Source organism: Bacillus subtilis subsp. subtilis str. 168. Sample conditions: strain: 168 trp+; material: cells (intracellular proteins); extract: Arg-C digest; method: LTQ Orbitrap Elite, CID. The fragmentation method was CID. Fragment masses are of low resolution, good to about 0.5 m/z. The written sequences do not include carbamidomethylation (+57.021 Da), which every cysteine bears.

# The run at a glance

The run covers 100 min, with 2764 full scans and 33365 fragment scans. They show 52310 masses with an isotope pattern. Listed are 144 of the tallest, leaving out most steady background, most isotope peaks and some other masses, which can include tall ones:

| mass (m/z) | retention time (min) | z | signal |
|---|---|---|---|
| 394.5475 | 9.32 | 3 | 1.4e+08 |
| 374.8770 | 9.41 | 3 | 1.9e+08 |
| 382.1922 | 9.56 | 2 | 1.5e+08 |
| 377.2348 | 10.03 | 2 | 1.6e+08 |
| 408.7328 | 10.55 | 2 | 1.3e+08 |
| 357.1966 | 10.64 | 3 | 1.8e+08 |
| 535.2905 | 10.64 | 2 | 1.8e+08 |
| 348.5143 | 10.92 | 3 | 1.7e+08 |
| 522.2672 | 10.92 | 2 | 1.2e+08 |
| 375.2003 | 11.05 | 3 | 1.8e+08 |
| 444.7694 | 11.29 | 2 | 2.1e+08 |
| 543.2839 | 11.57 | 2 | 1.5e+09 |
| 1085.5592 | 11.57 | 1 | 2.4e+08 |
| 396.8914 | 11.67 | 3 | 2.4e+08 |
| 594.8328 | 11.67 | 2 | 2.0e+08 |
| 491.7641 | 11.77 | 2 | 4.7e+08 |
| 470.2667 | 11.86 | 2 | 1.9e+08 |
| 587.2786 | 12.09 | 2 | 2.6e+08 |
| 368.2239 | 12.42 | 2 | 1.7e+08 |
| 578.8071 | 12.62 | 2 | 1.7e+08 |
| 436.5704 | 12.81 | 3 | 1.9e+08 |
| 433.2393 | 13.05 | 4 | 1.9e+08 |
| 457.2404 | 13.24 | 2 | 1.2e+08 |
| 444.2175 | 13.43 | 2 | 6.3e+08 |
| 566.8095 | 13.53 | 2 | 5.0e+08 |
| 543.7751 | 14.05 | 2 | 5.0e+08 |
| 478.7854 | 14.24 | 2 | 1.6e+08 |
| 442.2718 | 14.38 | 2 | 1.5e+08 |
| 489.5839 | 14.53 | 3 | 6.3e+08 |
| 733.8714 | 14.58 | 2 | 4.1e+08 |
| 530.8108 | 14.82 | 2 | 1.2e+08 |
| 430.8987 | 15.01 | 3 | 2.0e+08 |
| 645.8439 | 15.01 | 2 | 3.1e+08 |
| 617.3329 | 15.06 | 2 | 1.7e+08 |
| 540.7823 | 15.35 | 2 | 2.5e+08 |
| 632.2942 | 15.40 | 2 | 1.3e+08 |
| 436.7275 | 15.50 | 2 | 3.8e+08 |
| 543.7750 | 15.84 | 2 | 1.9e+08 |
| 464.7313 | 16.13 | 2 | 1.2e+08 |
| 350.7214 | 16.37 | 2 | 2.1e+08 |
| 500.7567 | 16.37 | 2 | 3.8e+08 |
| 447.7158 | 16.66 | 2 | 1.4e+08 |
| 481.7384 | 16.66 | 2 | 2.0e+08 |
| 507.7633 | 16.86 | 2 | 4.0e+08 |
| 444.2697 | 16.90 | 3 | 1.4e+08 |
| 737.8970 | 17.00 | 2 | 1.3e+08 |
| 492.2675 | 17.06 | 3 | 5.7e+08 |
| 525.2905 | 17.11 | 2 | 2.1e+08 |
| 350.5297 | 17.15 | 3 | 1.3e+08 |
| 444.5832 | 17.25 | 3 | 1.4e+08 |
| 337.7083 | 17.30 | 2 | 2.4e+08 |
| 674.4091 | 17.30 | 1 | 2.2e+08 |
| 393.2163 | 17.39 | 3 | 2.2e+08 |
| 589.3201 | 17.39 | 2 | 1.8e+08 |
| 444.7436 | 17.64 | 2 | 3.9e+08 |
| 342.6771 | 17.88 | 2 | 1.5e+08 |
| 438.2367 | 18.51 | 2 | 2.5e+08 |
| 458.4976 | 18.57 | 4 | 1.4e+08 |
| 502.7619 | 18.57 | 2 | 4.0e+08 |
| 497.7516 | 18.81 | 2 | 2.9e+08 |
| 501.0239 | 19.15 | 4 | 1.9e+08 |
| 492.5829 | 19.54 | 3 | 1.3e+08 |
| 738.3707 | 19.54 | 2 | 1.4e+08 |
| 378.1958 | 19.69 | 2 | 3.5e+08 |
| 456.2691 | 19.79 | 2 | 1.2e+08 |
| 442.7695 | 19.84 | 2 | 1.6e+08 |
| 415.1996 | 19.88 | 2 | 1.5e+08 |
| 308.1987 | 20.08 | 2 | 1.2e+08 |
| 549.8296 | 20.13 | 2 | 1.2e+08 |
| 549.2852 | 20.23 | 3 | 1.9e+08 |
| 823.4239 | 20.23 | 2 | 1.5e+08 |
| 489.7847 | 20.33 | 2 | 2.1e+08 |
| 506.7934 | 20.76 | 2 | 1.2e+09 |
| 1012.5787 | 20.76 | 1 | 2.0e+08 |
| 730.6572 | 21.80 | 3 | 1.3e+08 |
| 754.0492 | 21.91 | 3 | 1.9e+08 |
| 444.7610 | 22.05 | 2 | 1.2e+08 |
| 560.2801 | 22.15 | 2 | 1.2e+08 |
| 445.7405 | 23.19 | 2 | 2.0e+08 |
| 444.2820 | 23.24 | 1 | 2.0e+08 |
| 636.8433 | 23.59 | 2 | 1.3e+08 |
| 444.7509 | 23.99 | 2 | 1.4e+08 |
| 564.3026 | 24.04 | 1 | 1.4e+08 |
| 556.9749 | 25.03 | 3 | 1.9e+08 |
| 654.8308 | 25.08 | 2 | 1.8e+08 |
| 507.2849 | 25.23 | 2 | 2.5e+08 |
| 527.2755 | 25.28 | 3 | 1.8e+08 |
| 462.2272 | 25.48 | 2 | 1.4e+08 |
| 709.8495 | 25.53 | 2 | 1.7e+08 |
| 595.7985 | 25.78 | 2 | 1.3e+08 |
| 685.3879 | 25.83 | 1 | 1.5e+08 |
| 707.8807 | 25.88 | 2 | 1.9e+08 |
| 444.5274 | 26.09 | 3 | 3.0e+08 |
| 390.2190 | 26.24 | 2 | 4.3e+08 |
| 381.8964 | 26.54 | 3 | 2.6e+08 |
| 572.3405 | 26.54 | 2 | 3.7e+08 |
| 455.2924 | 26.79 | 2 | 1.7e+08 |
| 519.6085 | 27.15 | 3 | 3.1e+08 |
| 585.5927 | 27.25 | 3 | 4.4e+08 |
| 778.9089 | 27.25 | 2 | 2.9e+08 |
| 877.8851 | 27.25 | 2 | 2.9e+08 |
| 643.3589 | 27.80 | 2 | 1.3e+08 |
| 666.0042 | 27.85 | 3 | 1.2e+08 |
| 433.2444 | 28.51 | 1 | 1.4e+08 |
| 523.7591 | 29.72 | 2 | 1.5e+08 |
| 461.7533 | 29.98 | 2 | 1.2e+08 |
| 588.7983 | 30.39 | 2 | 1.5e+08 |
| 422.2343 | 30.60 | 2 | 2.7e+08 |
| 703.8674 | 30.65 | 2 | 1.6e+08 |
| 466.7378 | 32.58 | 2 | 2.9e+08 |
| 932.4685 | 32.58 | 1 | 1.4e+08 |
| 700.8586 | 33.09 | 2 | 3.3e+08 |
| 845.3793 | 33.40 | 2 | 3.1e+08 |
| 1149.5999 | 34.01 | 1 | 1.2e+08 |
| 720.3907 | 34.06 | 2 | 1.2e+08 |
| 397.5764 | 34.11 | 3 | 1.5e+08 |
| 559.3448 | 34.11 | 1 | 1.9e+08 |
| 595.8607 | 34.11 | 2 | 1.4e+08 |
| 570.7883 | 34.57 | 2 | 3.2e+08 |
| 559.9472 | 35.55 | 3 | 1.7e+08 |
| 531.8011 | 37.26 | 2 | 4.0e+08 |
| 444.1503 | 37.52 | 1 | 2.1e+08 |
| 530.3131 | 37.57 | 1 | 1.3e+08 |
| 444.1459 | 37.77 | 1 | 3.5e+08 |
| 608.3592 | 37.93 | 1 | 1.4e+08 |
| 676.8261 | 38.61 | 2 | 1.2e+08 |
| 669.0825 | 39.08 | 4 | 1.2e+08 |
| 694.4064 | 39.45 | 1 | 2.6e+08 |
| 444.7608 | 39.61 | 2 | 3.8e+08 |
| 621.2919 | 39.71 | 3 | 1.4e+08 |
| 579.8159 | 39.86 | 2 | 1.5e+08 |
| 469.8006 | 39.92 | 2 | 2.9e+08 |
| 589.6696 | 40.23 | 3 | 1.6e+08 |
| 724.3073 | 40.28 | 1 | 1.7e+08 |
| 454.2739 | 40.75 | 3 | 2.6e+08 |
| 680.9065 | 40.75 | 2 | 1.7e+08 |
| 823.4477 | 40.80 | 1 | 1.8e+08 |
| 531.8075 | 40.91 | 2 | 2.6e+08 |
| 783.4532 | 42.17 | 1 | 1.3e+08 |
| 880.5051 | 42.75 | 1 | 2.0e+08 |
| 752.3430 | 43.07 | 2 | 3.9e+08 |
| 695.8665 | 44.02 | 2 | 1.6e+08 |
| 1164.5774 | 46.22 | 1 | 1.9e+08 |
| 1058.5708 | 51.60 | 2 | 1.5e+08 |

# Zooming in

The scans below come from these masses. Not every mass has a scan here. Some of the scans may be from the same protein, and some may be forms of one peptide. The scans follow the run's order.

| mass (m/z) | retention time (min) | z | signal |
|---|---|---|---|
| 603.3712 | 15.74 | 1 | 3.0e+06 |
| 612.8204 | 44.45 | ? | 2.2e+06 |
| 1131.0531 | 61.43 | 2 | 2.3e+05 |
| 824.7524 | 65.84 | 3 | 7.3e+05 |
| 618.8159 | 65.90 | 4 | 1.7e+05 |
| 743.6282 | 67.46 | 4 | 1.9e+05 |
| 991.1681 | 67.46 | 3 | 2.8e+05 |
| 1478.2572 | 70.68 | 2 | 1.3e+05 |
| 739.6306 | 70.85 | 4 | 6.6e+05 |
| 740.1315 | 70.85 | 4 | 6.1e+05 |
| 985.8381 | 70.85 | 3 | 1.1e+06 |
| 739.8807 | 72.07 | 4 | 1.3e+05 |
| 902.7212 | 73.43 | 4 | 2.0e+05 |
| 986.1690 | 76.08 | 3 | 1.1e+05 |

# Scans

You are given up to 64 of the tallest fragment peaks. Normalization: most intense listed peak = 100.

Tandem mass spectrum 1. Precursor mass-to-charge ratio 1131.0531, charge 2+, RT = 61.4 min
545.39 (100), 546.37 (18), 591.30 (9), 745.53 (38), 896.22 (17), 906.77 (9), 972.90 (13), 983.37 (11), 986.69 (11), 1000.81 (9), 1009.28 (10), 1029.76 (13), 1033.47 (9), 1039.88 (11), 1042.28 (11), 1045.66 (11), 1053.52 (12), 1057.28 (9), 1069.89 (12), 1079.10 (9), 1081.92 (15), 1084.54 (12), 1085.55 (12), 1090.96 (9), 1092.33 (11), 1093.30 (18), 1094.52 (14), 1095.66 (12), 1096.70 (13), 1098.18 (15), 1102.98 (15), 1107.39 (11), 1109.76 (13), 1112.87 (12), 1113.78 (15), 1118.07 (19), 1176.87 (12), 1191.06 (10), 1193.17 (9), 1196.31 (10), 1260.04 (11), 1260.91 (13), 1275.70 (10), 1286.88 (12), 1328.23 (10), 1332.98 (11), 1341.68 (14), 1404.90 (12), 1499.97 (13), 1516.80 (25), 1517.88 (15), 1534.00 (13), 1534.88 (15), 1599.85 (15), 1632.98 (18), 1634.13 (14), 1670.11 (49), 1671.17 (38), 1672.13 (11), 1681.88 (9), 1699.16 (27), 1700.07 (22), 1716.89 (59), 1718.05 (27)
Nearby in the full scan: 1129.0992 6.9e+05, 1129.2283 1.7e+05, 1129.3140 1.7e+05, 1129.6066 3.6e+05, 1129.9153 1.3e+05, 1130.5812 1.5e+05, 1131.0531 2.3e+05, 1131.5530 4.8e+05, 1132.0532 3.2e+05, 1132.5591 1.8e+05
Putative peptide: MADPTIVEEVM[Oxidation]NAVSIPVMAK
Confidence: 0.90
Other contenders: none in contention
From: Pyridoxal 5'-phosphate synthase subunit PdxS (pdxS, P37527)
What each peak is:
y5 545.39
y5 iso1 546.37
y7 745.53
y10 1029.76
y12 1275.70
y13 1404.90
b14 1516.80
b14 iso1 1517.88
y15 1632.98
y15 iso1 1634.13
b16 1716.89
b16 iso1 1718.05

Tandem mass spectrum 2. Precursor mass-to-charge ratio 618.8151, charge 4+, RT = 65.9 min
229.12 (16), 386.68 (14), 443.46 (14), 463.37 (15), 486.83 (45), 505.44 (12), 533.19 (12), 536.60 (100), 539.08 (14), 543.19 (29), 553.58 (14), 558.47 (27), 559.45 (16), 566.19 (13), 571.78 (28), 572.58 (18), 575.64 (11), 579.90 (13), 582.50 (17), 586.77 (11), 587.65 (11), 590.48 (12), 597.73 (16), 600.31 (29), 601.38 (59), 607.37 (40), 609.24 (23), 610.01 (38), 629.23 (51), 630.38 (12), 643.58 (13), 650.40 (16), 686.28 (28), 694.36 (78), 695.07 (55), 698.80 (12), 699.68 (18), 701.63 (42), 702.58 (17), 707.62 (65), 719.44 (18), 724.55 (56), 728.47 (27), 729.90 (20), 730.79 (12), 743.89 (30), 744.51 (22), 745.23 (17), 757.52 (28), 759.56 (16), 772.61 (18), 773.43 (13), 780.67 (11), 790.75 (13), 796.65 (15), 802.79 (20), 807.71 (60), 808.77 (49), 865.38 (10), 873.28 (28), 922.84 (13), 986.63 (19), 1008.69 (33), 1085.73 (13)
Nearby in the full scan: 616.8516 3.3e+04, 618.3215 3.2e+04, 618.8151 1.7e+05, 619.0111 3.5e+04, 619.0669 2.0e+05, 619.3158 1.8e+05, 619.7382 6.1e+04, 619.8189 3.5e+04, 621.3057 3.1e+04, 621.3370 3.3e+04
Putative peptide: MADPTIVEEVMNAVSIPVMAKAR
Confidence: 0.99
Other contenders: none in contention
From: Pyridoxal 5'-phosphate synthase subunit PdxS (pdxS, P37527)
What each peak is:
y2-NH3 229.12
y8++ 443.46
y9++ 486.83
y10++ 536.60
y11++ 571.78
y16+++ 582.50
b6 or y12++ 629.23
y13++ 694.36
b13++ 701.63
b7 728.47
y14++ 743.89
y7 772.61
y16++ 873.28
y17++ 922.84
b9 986.63

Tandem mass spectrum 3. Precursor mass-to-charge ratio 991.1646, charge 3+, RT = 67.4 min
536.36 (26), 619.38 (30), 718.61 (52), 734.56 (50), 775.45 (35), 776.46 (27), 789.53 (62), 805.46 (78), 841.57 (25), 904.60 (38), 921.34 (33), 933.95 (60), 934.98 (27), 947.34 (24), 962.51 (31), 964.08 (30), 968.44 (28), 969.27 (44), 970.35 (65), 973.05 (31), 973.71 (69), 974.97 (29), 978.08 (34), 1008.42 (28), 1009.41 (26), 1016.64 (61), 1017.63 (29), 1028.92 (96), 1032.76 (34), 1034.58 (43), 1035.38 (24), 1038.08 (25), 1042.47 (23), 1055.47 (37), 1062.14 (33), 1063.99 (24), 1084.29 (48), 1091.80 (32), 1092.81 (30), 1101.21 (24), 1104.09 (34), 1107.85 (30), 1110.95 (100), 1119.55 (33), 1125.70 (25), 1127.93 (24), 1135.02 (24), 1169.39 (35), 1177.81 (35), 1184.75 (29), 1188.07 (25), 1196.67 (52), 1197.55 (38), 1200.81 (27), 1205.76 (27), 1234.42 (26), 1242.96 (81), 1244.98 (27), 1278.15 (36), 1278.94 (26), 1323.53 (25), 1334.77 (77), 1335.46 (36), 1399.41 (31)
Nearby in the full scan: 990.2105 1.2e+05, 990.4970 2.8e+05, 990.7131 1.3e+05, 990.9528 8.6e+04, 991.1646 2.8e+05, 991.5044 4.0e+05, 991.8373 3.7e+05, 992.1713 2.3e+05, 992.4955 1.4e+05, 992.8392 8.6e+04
Putative peptide: GGVIMDVINAEQAKIAEEAGAVAVM[Oxidation]ALER
Confidence: 0.70
Other contenders: GGVIM[Oxidation]DVINAEQAKIAEEAGAVAVMALER [0.20]
The fragments leave the site open.
From: Pyridoxal 5'-phosphate synthase subunit PdxS (pdxS, P37527)
What each peak is for the leading candidate:
y6 734.56
y7 805.46
y8 904.60
y10 1032.76
b21++ 1034.58
b22++ 1084.29
b23++ 1119.55
b24++ 1169.39
b25++ 1242.96
b26++ 1278.15
y25++ 1323.53
b27++ 1334.77
b28++ 1399.41

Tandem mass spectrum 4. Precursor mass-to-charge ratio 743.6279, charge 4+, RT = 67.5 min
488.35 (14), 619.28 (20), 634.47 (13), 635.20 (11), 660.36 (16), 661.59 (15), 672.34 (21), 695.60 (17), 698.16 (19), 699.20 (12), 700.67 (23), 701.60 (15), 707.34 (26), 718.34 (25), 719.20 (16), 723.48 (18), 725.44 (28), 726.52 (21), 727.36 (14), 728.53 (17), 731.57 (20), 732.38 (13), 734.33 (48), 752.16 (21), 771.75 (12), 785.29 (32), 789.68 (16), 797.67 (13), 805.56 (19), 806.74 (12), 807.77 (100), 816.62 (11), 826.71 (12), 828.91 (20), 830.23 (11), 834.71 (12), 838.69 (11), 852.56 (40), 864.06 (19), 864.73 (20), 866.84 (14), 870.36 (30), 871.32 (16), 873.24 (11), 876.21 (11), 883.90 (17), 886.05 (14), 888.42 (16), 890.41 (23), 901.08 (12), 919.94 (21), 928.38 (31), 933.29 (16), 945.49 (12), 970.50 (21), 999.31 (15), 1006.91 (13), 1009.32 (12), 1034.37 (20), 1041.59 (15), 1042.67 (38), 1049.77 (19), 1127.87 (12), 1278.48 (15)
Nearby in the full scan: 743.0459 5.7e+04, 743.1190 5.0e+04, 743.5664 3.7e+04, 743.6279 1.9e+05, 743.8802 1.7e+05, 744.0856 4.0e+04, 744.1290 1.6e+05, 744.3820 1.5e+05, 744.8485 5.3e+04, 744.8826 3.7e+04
Putative peptide: GGVIMDVINAEQAKIAEEAGAVAVM[Oxidation]ALER
Confidence: 0.90
Other contenders: GGVIM[Oxidation]DVINAEQAKIAEEAGAVAVMALER [0.05]
The fragments leave the site open.
From: Pyridoxal 5'-phosphate synthase subunit PdxS (pdxS, P37527)
What each peak is for the leading candidate:
y4 488.35
y5 635.20
b7 672.34
y6 734.33
b8 785.29
y7 805.56
y7 iso1 806.74
b17++ 870.36
y17++ 873.24
b10 or b19++ 970.50
b20++ 999.31
b26++ 1278.48

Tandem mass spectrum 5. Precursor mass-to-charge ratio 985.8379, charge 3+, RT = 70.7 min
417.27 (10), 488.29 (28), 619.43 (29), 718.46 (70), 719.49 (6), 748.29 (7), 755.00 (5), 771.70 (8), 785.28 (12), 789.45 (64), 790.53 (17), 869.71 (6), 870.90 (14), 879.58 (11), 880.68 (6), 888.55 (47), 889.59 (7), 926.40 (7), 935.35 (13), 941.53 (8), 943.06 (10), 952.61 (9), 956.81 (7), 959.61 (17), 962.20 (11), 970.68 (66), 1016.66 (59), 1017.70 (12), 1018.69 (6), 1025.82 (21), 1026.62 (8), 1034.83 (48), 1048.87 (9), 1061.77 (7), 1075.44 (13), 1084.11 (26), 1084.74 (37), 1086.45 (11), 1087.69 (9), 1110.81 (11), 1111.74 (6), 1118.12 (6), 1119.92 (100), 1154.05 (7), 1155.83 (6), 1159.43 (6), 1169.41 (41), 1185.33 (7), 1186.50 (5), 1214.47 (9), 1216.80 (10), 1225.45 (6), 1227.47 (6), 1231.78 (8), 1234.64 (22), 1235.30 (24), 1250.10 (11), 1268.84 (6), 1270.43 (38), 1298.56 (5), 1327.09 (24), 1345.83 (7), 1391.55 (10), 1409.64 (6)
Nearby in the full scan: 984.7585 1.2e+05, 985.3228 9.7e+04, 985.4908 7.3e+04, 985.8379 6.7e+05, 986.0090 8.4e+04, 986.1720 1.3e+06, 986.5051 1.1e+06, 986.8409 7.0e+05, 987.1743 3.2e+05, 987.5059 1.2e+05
Against scan 4, the neutral mass is about 15.99 Da lighter. Shared peaks include scan 4's y4. Shifted by that mass, divided by the ion's charge: that scan's b26++ to 1270.43, y5 to 619.43, y6 to 718.46, y7 to 789.45.
Putative peptide: GGVIMDVINAEQAKIAEEAGAVAVMALER
Confidence: 0.99
Other contenders: none in contention
From: Pyridoxal 5'-phosphate synthase subunit PdxS (pdxS, P37527)
What each peak is:
y3 417.27
y4 488.29
y5 619.43
y6 718.46
y6 iso1 719.49
y7 789.45
y7 iso1 790.53
b17++ 870.90
y8 888.55
y8 iso1 889.59
b18++ 935.35
y9-H2O 941.53
b10-H2O 952.61
y9 959.61
b19++ 970.68
y10 1016.66
y10 iso1 1017.70
b21-H2O++ 1025.82
b21++ 1034.83
b22++ 1084.11
y21++ 1086.45
y11 1087.69
b23-H2O++ 1110.81
b23++ 1119.92
b24++ 1169.41
y12 1216.80
b25++ 1234.64
y24++ 1250.10
b26++ 1270.43
b13 1298.56
b27++ 1327.09
y13 1345.83
b28++ 1391.55

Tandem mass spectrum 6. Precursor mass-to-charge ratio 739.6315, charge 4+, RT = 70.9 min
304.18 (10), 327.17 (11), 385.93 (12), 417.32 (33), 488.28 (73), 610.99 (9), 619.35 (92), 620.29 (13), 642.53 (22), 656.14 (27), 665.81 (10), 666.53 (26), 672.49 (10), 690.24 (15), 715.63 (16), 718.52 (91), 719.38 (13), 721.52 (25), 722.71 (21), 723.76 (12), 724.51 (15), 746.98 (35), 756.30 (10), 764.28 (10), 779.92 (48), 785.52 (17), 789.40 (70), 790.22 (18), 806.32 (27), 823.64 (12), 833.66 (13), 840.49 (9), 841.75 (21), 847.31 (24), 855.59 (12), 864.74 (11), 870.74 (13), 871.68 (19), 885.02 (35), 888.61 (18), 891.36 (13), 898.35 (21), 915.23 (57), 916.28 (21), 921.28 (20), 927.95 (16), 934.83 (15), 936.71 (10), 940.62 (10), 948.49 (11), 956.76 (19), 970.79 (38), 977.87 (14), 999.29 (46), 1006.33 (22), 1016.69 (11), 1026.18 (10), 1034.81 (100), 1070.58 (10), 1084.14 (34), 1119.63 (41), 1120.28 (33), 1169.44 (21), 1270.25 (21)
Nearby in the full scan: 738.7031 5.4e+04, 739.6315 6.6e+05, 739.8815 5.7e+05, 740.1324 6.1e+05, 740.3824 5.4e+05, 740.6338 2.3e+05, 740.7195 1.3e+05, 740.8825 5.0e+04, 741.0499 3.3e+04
Same neutral mass as scan 5, in a different charge state and at about the same time. Recurring here: scan 5's b26++, y3, y4, y5, y6, y7, y8 and y10.
Putative peptide: GGVIMDVINAEQAKIAEEAGAVAVMALER
Confidence: 0.99
Other contenders: none in contention
From: Pyridoxal 5'-phosphate synthase subunit PdxS (pdxS, P37527)
What each peak is:
y2 304.18
b4 327.17
y3 417.32
y4 488.28
y5 619.35
y5 iso1 620.29
b7 672.49
y6 718.52
y6 iso1 719.38
b8 785.52
y7 789.40
y7 iso1 790.22
b16++ 806.32
y24+++ 833.66
b17++ 870.74
y8 888.61
y26+++ 915.23
b19++ 970.79
b20++ 999.29
y10 1016.69
b21++ 1034.81
y11-NH3 1070.58
b22++ 1084.14
b23++ 1119.63
b24++ 1169.44
b26++ 1270.25

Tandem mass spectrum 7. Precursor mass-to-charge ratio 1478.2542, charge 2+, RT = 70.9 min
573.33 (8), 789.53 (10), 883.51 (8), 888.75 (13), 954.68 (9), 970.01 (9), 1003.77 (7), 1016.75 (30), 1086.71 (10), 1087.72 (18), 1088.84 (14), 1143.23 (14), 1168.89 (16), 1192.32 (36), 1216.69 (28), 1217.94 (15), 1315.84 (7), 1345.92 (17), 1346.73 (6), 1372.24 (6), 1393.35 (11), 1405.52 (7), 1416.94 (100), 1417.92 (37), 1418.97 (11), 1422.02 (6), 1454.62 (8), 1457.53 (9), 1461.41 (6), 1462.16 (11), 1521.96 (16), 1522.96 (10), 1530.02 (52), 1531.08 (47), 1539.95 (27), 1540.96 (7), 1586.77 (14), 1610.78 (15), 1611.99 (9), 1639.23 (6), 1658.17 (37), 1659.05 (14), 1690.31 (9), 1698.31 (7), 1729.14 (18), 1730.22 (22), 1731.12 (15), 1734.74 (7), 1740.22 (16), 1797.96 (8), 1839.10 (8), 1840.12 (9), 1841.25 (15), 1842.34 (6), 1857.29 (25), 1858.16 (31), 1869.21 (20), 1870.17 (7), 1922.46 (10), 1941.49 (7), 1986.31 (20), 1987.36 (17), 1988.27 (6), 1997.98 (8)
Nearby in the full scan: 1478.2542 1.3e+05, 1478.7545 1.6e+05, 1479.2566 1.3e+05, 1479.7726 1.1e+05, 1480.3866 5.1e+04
Same neutral mass as scan 5, at another charge and at about the same time. Shared peaks include that scan's y7, y8, y10, y11, y12 and y13.
Putative peptide: GGVIMDVINAEQAKIAEEAGAVAVMALER
Confidence: 0.99
Other contenders: none in contention
From: Pyridoxal 5'-phosphate synthase subunit PdxS (pdxS, P37527)
What each peak is:
b6 573.33
y7 789.53
y8 888.75
y10 1016.75
y11 1087.72
y11 iso1 1088.84
y23++ 1192.32
y12 1216.69
y13 1345.92
y13 iso1 1346.73
y14 1416.94
y14 iso1 1417.92
b15-H2O 1521.96
y15 1530.02
y15 iso1 1531.08
b15 1539.95
b15 iso1 1540.96
y16 1658.17
y16 iso1 1659.05
y17 1729.14
y17 iso1 1730.22
b17 1740.22
y18-H2O 1839.10
y18-H2O iso1 1840.12
a18 1841.25
y18 1857.29
y18 iso1 1858.16
b18 1869.21
b18 iso1 1870.17
y19 1986.31
y19 iso1 1987.36

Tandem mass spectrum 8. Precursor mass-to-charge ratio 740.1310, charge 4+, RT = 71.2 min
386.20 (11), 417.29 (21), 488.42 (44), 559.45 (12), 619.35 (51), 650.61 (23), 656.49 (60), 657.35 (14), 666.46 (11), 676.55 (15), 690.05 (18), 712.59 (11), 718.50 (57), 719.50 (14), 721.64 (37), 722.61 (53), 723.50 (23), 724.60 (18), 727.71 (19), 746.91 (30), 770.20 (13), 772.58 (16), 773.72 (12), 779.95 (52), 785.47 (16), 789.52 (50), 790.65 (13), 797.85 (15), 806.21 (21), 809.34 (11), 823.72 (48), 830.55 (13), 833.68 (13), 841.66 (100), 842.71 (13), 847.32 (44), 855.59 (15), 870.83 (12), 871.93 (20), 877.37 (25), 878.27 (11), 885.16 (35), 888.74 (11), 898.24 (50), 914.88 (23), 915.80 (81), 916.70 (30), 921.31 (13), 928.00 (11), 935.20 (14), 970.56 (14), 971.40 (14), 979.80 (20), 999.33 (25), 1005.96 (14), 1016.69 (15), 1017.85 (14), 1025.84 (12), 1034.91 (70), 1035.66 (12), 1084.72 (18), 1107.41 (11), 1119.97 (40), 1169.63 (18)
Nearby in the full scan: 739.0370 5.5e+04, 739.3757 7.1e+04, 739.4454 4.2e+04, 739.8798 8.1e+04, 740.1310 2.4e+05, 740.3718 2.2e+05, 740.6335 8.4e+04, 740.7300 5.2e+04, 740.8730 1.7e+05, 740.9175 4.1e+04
Putative peptide: GGVIMDVIN[Deamidated]AEQAKIAEEAGAVAVMALER as its M+1 isotope
Confidence: 0.50
Other contenders: GGVIMDVINAEQ[Deamidated]AKIAEEAGAVAVMALER as its M+1 isotope [0.35]
From: Pyridoxal 5'-phosphate synthase subunit PdxS (pdxS, P37527)
What each peak is for the leading candidate:
y3 417.29
y4 488.42
y5 619.35
y6 718.50
y6 iso1 719.50
b8 785.47
y7 789.52
y7 iso1 790.65
y10 1016.69
b21++ 1034.91
b22++ 1084.72
b23++ 1119.97
b24++ 1169.63

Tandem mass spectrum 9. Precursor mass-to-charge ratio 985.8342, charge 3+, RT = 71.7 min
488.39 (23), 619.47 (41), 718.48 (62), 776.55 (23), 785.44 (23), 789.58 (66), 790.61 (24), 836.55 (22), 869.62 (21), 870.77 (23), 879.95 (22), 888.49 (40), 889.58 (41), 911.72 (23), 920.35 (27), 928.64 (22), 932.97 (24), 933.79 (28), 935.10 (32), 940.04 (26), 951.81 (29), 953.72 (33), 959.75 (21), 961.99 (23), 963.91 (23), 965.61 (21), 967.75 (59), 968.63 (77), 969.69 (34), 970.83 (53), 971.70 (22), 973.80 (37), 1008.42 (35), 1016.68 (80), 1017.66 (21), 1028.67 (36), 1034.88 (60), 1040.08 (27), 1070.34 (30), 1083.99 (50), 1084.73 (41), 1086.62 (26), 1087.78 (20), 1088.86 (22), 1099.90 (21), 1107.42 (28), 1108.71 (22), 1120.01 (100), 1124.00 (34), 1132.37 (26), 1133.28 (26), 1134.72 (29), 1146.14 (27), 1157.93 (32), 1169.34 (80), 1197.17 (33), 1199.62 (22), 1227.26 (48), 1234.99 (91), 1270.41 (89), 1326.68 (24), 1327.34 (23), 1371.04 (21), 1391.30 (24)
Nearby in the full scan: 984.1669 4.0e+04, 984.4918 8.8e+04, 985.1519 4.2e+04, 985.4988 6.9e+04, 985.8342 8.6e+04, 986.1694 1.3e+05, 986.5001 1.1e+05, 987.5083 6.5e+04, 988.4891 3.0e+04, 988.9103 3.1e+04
Same precursor as scan 5. Recurring here: scan 5's b28++, y4, y5, y6, y7, y8, y9 and y10.
Putative peptide: GGVIMDVINAEQAKIAEEAGAVAVMALER
Confidence: 0.99
Other contenders: none in contention
From: Pyridoxal 5'-phosphate synthase subunit PdxS (pdxS, P37527)
What each peak is:
y4 488.39
y5 619.47
y6 718.48
b8 785.44
y7 789.58
y7 iso1 790.61
b17++ 870.77
y8 888.49
b18++ 935.10
y9 959.75
b19++ 970.83
y10 1016.68
y10 iso1 1017.66
b21++ 1034.88
b22++ 1083.99
b23++ 1120.01
b24++ 1169.34
y12-NH3 or a12 1199.62
b25++ 1234.99
b26++ 1270.41
b27++ 1326.68
b28++ 1391.30

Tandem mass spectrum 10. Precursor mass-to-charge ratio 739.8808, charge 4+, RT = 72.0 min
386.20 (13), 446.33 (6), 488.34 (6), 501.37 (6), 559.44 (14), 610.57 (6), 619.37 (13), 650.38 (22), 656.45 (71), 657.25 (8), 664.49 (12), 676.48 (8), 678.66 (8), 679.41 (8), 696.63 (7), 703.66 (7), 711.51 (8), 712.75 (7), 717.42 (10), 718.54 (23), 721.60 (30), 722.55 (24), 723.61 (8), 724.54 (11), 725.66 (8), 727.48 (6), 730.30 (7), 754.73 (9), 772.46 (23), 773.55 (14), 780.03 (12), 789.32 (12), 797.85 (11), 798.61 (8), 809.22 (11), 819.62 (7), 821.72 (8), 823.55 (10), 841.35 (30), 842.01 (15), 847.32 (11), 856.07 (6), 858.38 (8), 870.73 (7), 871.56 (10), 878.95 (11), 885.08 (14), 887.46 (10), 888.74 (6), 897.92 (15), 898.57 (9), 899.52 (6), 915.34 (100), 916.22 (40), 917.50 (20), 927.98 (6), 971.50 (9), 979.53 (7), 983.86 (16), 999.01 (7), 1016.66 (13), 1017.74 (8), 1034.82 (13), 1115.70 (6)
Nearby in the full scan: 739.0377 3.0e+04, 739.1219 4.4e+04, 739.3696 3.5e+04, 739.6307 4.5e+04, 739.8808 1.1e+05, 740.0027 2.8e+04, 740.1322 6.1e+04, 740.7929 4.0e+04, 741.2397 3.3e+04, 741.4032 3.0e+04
Putative peptide: GGVIMDVINAEQAKIAEEAGAVAVMALER as its M+1 isotope
Confidence: 0.30
Other contenders: GGVIMDVINAEQ[Deamidated]AKIAEEAGAVAVMALER [0.25]; GGVIMDVIN[Deamidated]AEQAKIAEEAGAVAVMALER [0.25]
From: Pyridoxal 5'-phosphate synthase subunit PdxS (pdxS, P37527), if the peptide is right
What each peak is for the leading candidate:
y4 488.34
y5 619.37
y6 718.54
y7-NH3 772.46
y7-NH3 iso1 773.55
y7 or y23-H2O+++ 789.32
y8 888.74
b20++ 999.01
y10 1016.66
y10 iso1 1017.74
b21++ 1034.82

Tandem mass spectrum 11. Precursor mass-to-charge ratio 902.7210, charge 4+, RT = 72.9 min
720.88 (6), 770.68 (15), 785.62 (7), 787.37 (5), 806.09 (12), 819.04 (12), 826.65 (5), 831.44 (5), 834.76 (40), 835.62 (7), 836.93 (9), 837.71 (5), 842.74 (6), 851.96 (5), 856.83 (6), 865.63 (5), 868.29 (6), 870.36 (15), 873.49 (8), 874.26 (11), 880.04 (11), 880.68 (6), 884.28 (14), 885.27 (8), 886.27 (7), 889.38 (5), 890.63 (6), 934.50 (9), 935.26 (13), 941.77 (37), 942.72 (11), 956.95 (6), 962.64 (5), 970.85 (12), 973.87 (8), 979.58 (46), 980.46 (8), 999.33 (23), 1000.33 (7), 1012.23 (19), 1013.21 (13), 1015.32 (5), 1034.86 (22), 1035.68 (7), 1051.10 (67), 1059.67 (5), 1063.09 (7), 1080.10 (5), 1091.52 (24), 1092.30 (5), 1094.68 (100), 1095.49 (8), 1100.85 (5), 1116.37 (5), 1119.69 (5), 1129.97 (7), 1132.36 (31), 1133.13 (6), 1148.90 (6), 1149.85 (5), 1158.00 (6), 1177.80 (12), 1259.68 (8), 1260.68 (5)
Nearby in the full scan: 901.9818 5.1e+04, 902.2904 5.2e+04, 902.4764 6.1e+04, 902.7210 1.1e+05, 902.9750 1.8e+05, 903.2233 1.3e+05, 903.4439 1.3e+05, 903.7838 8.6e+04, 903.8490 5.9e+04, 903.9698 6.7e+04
Putative peptide: GGVIMDVINAEQAKIAEEAGAVAVMALERVPADIR as its M+1 isotope
Confidence: 0.55
Other contenders: GGVIMDVIN[Deamidated]AEQAKIAEEAGAVAVMALERVPADIR [0.15]; GGVIMDVINAEQ[Deamidated]AKIAEEAGAVAVMALERVPADIR [0.05]
From: Pyridoxal 5'-phosphate synthase subunit PdxS (pdxS, P37527), if the peptide is right
What each peak is for the leading candidate:
b16++ or y15++ 806.09
y16++ 834.76
y24+++ 836.93
b17++ or y17++ 870.36
y25+++ 880.04
y18++ 934.50
b18++ 935.26
y27+++ 941.77
b19++ 970.85
y28+++ 979.58
y19++ or b20++ 999.33
y20++ or b21++ 1034.86
y21++ 1091.52
y31+++ 1094.68
y32+++ 1132.36

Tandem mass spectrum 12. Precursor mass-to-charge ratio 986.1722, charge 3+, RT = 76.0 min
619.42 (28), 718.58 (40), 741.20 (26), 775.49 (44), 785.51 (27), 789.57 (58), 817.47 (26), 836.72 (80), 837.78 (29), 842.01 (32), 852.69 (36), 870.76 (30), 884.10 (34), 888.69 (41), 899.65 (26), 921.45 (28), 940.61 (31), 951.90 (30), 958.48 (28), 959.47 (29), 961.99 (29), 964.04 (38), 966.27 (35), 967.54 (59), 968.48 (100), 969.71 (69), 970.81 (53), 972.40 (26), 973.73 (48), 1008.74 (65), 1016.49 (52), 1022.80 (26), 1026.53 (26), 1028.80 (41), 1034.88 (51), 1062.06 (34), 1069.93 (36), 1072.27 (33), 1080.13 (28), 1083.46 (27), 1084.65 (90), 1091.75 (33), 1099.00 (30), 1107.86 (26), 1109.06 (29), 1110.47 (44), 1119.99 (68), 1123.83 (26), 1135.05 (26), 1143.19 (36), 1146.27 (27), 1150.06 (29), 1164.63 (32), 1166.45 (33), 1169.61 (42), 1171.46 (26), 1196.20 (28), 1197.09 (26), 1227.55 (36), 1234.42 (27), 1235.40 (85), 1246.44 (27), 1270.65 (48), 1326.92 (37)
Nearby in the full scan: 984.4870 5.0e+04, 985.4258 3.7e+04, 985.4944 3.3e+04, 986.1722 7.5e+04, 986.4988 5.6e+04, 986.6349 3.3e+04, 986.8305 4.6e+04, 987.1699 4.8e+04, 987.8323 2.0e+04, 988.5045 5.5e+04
Relative to scan 6, the neutral mass is about 1.00 Da heavier. Recurring here: that scan's b8, b24++, b26++, y5, y6, y7, y8 and y10.
Putative peptide: GGVIMDVIN[Deamidated]AEQAKIAEEAGAVAVMALER
Confidence: 0.75
Other contenders: GGVIMDVINAEQ[Deamidated]AKIAEEAGAVAVMALER [0.10]
The fragments leave the site open.
From: Pyridoxal 5'-phosphate synthase subunit PdxS (pdxS, P37527)
What each peak is for the leading candidate:
y5 619.42
y6 718.58
b8 785.51
y7 789.57
y8 888.69
y9 959.47
y28+++ 967.54
y10 1016.49
b22++ 1084.65
y22++ 1143.19
b24++ 1169.61
b25++ 1235.40
b26++ 1270.65

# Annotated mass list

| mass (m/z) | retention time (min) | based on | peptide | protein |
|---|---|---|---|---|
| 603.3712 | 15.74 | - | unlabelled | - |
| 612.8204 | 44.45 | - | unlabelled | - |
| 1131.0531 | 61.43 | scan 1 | MADPTIVEEVM[Oxidation]NAVSIPVMAK | pdxS |
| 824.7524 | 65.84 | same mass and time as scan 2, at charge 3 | MADPTIVEEVMNAVSIPVMAKAR | pdxS |
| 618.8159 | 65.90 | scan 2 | MADPTIVEEVMNAVSIPVMAKAR | pdxS |
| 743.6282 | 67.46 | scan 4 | GGVIMDVINAEQAKIAEEAGAVAVM[Oxidation]ALER (site uncertain) | pdxS |
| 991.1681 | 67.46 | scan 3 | GGVIMDVINAEQAKIAEEAGAVAVM[Oxidation]ALER (site uncertain) | pdxS |
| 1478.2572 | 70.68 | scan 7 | GGVIMDVINAEQAKIAEEAGAVAVMALER | pdxS |
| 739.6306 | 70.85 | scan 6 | GGVIMDVINAEQAKIAEEAGAVAVMALER | pdxS |
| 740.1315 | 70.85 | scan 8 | GGVIMDVIN[Deamidated]AEQAKIAEEAGAVAVMALER as its M+1 isotope (uncertain) | pdxS |
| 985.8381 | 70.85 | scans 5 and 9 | GGVIMDVINAEQAKIAEEAGAVAVMALER | pdxS |
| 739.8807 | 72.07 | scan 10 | GGVIMDVINAEQAKIAEEAGAVAVMALER as its M+1 isotope (only a guess) | pdxS, if the peptide is right |
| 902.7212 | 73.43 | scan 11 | GGVIMDVINAEQAKIAEEAGAVAVMALERVPADIR as its M+1 isotope (uncertain) | pdxS, if the peptide is right |
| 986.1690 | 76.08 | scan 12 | GGVIMDVIN[Deamidated]AEQAKIAEEAGAVAVMALER (site uncertain) | pdxS |

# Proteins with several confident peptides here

- Scans 1, 2, 3, 4, 5, 6, 7, 8, 9 and 12: 3 peptides of Pyridoxal 5'-phosphate synthase subunit PdxS (pdxS, P37527). These scans cover residues 19-47 and 61-83 of its 294 residues. Scans 10 and 11 may belong here too.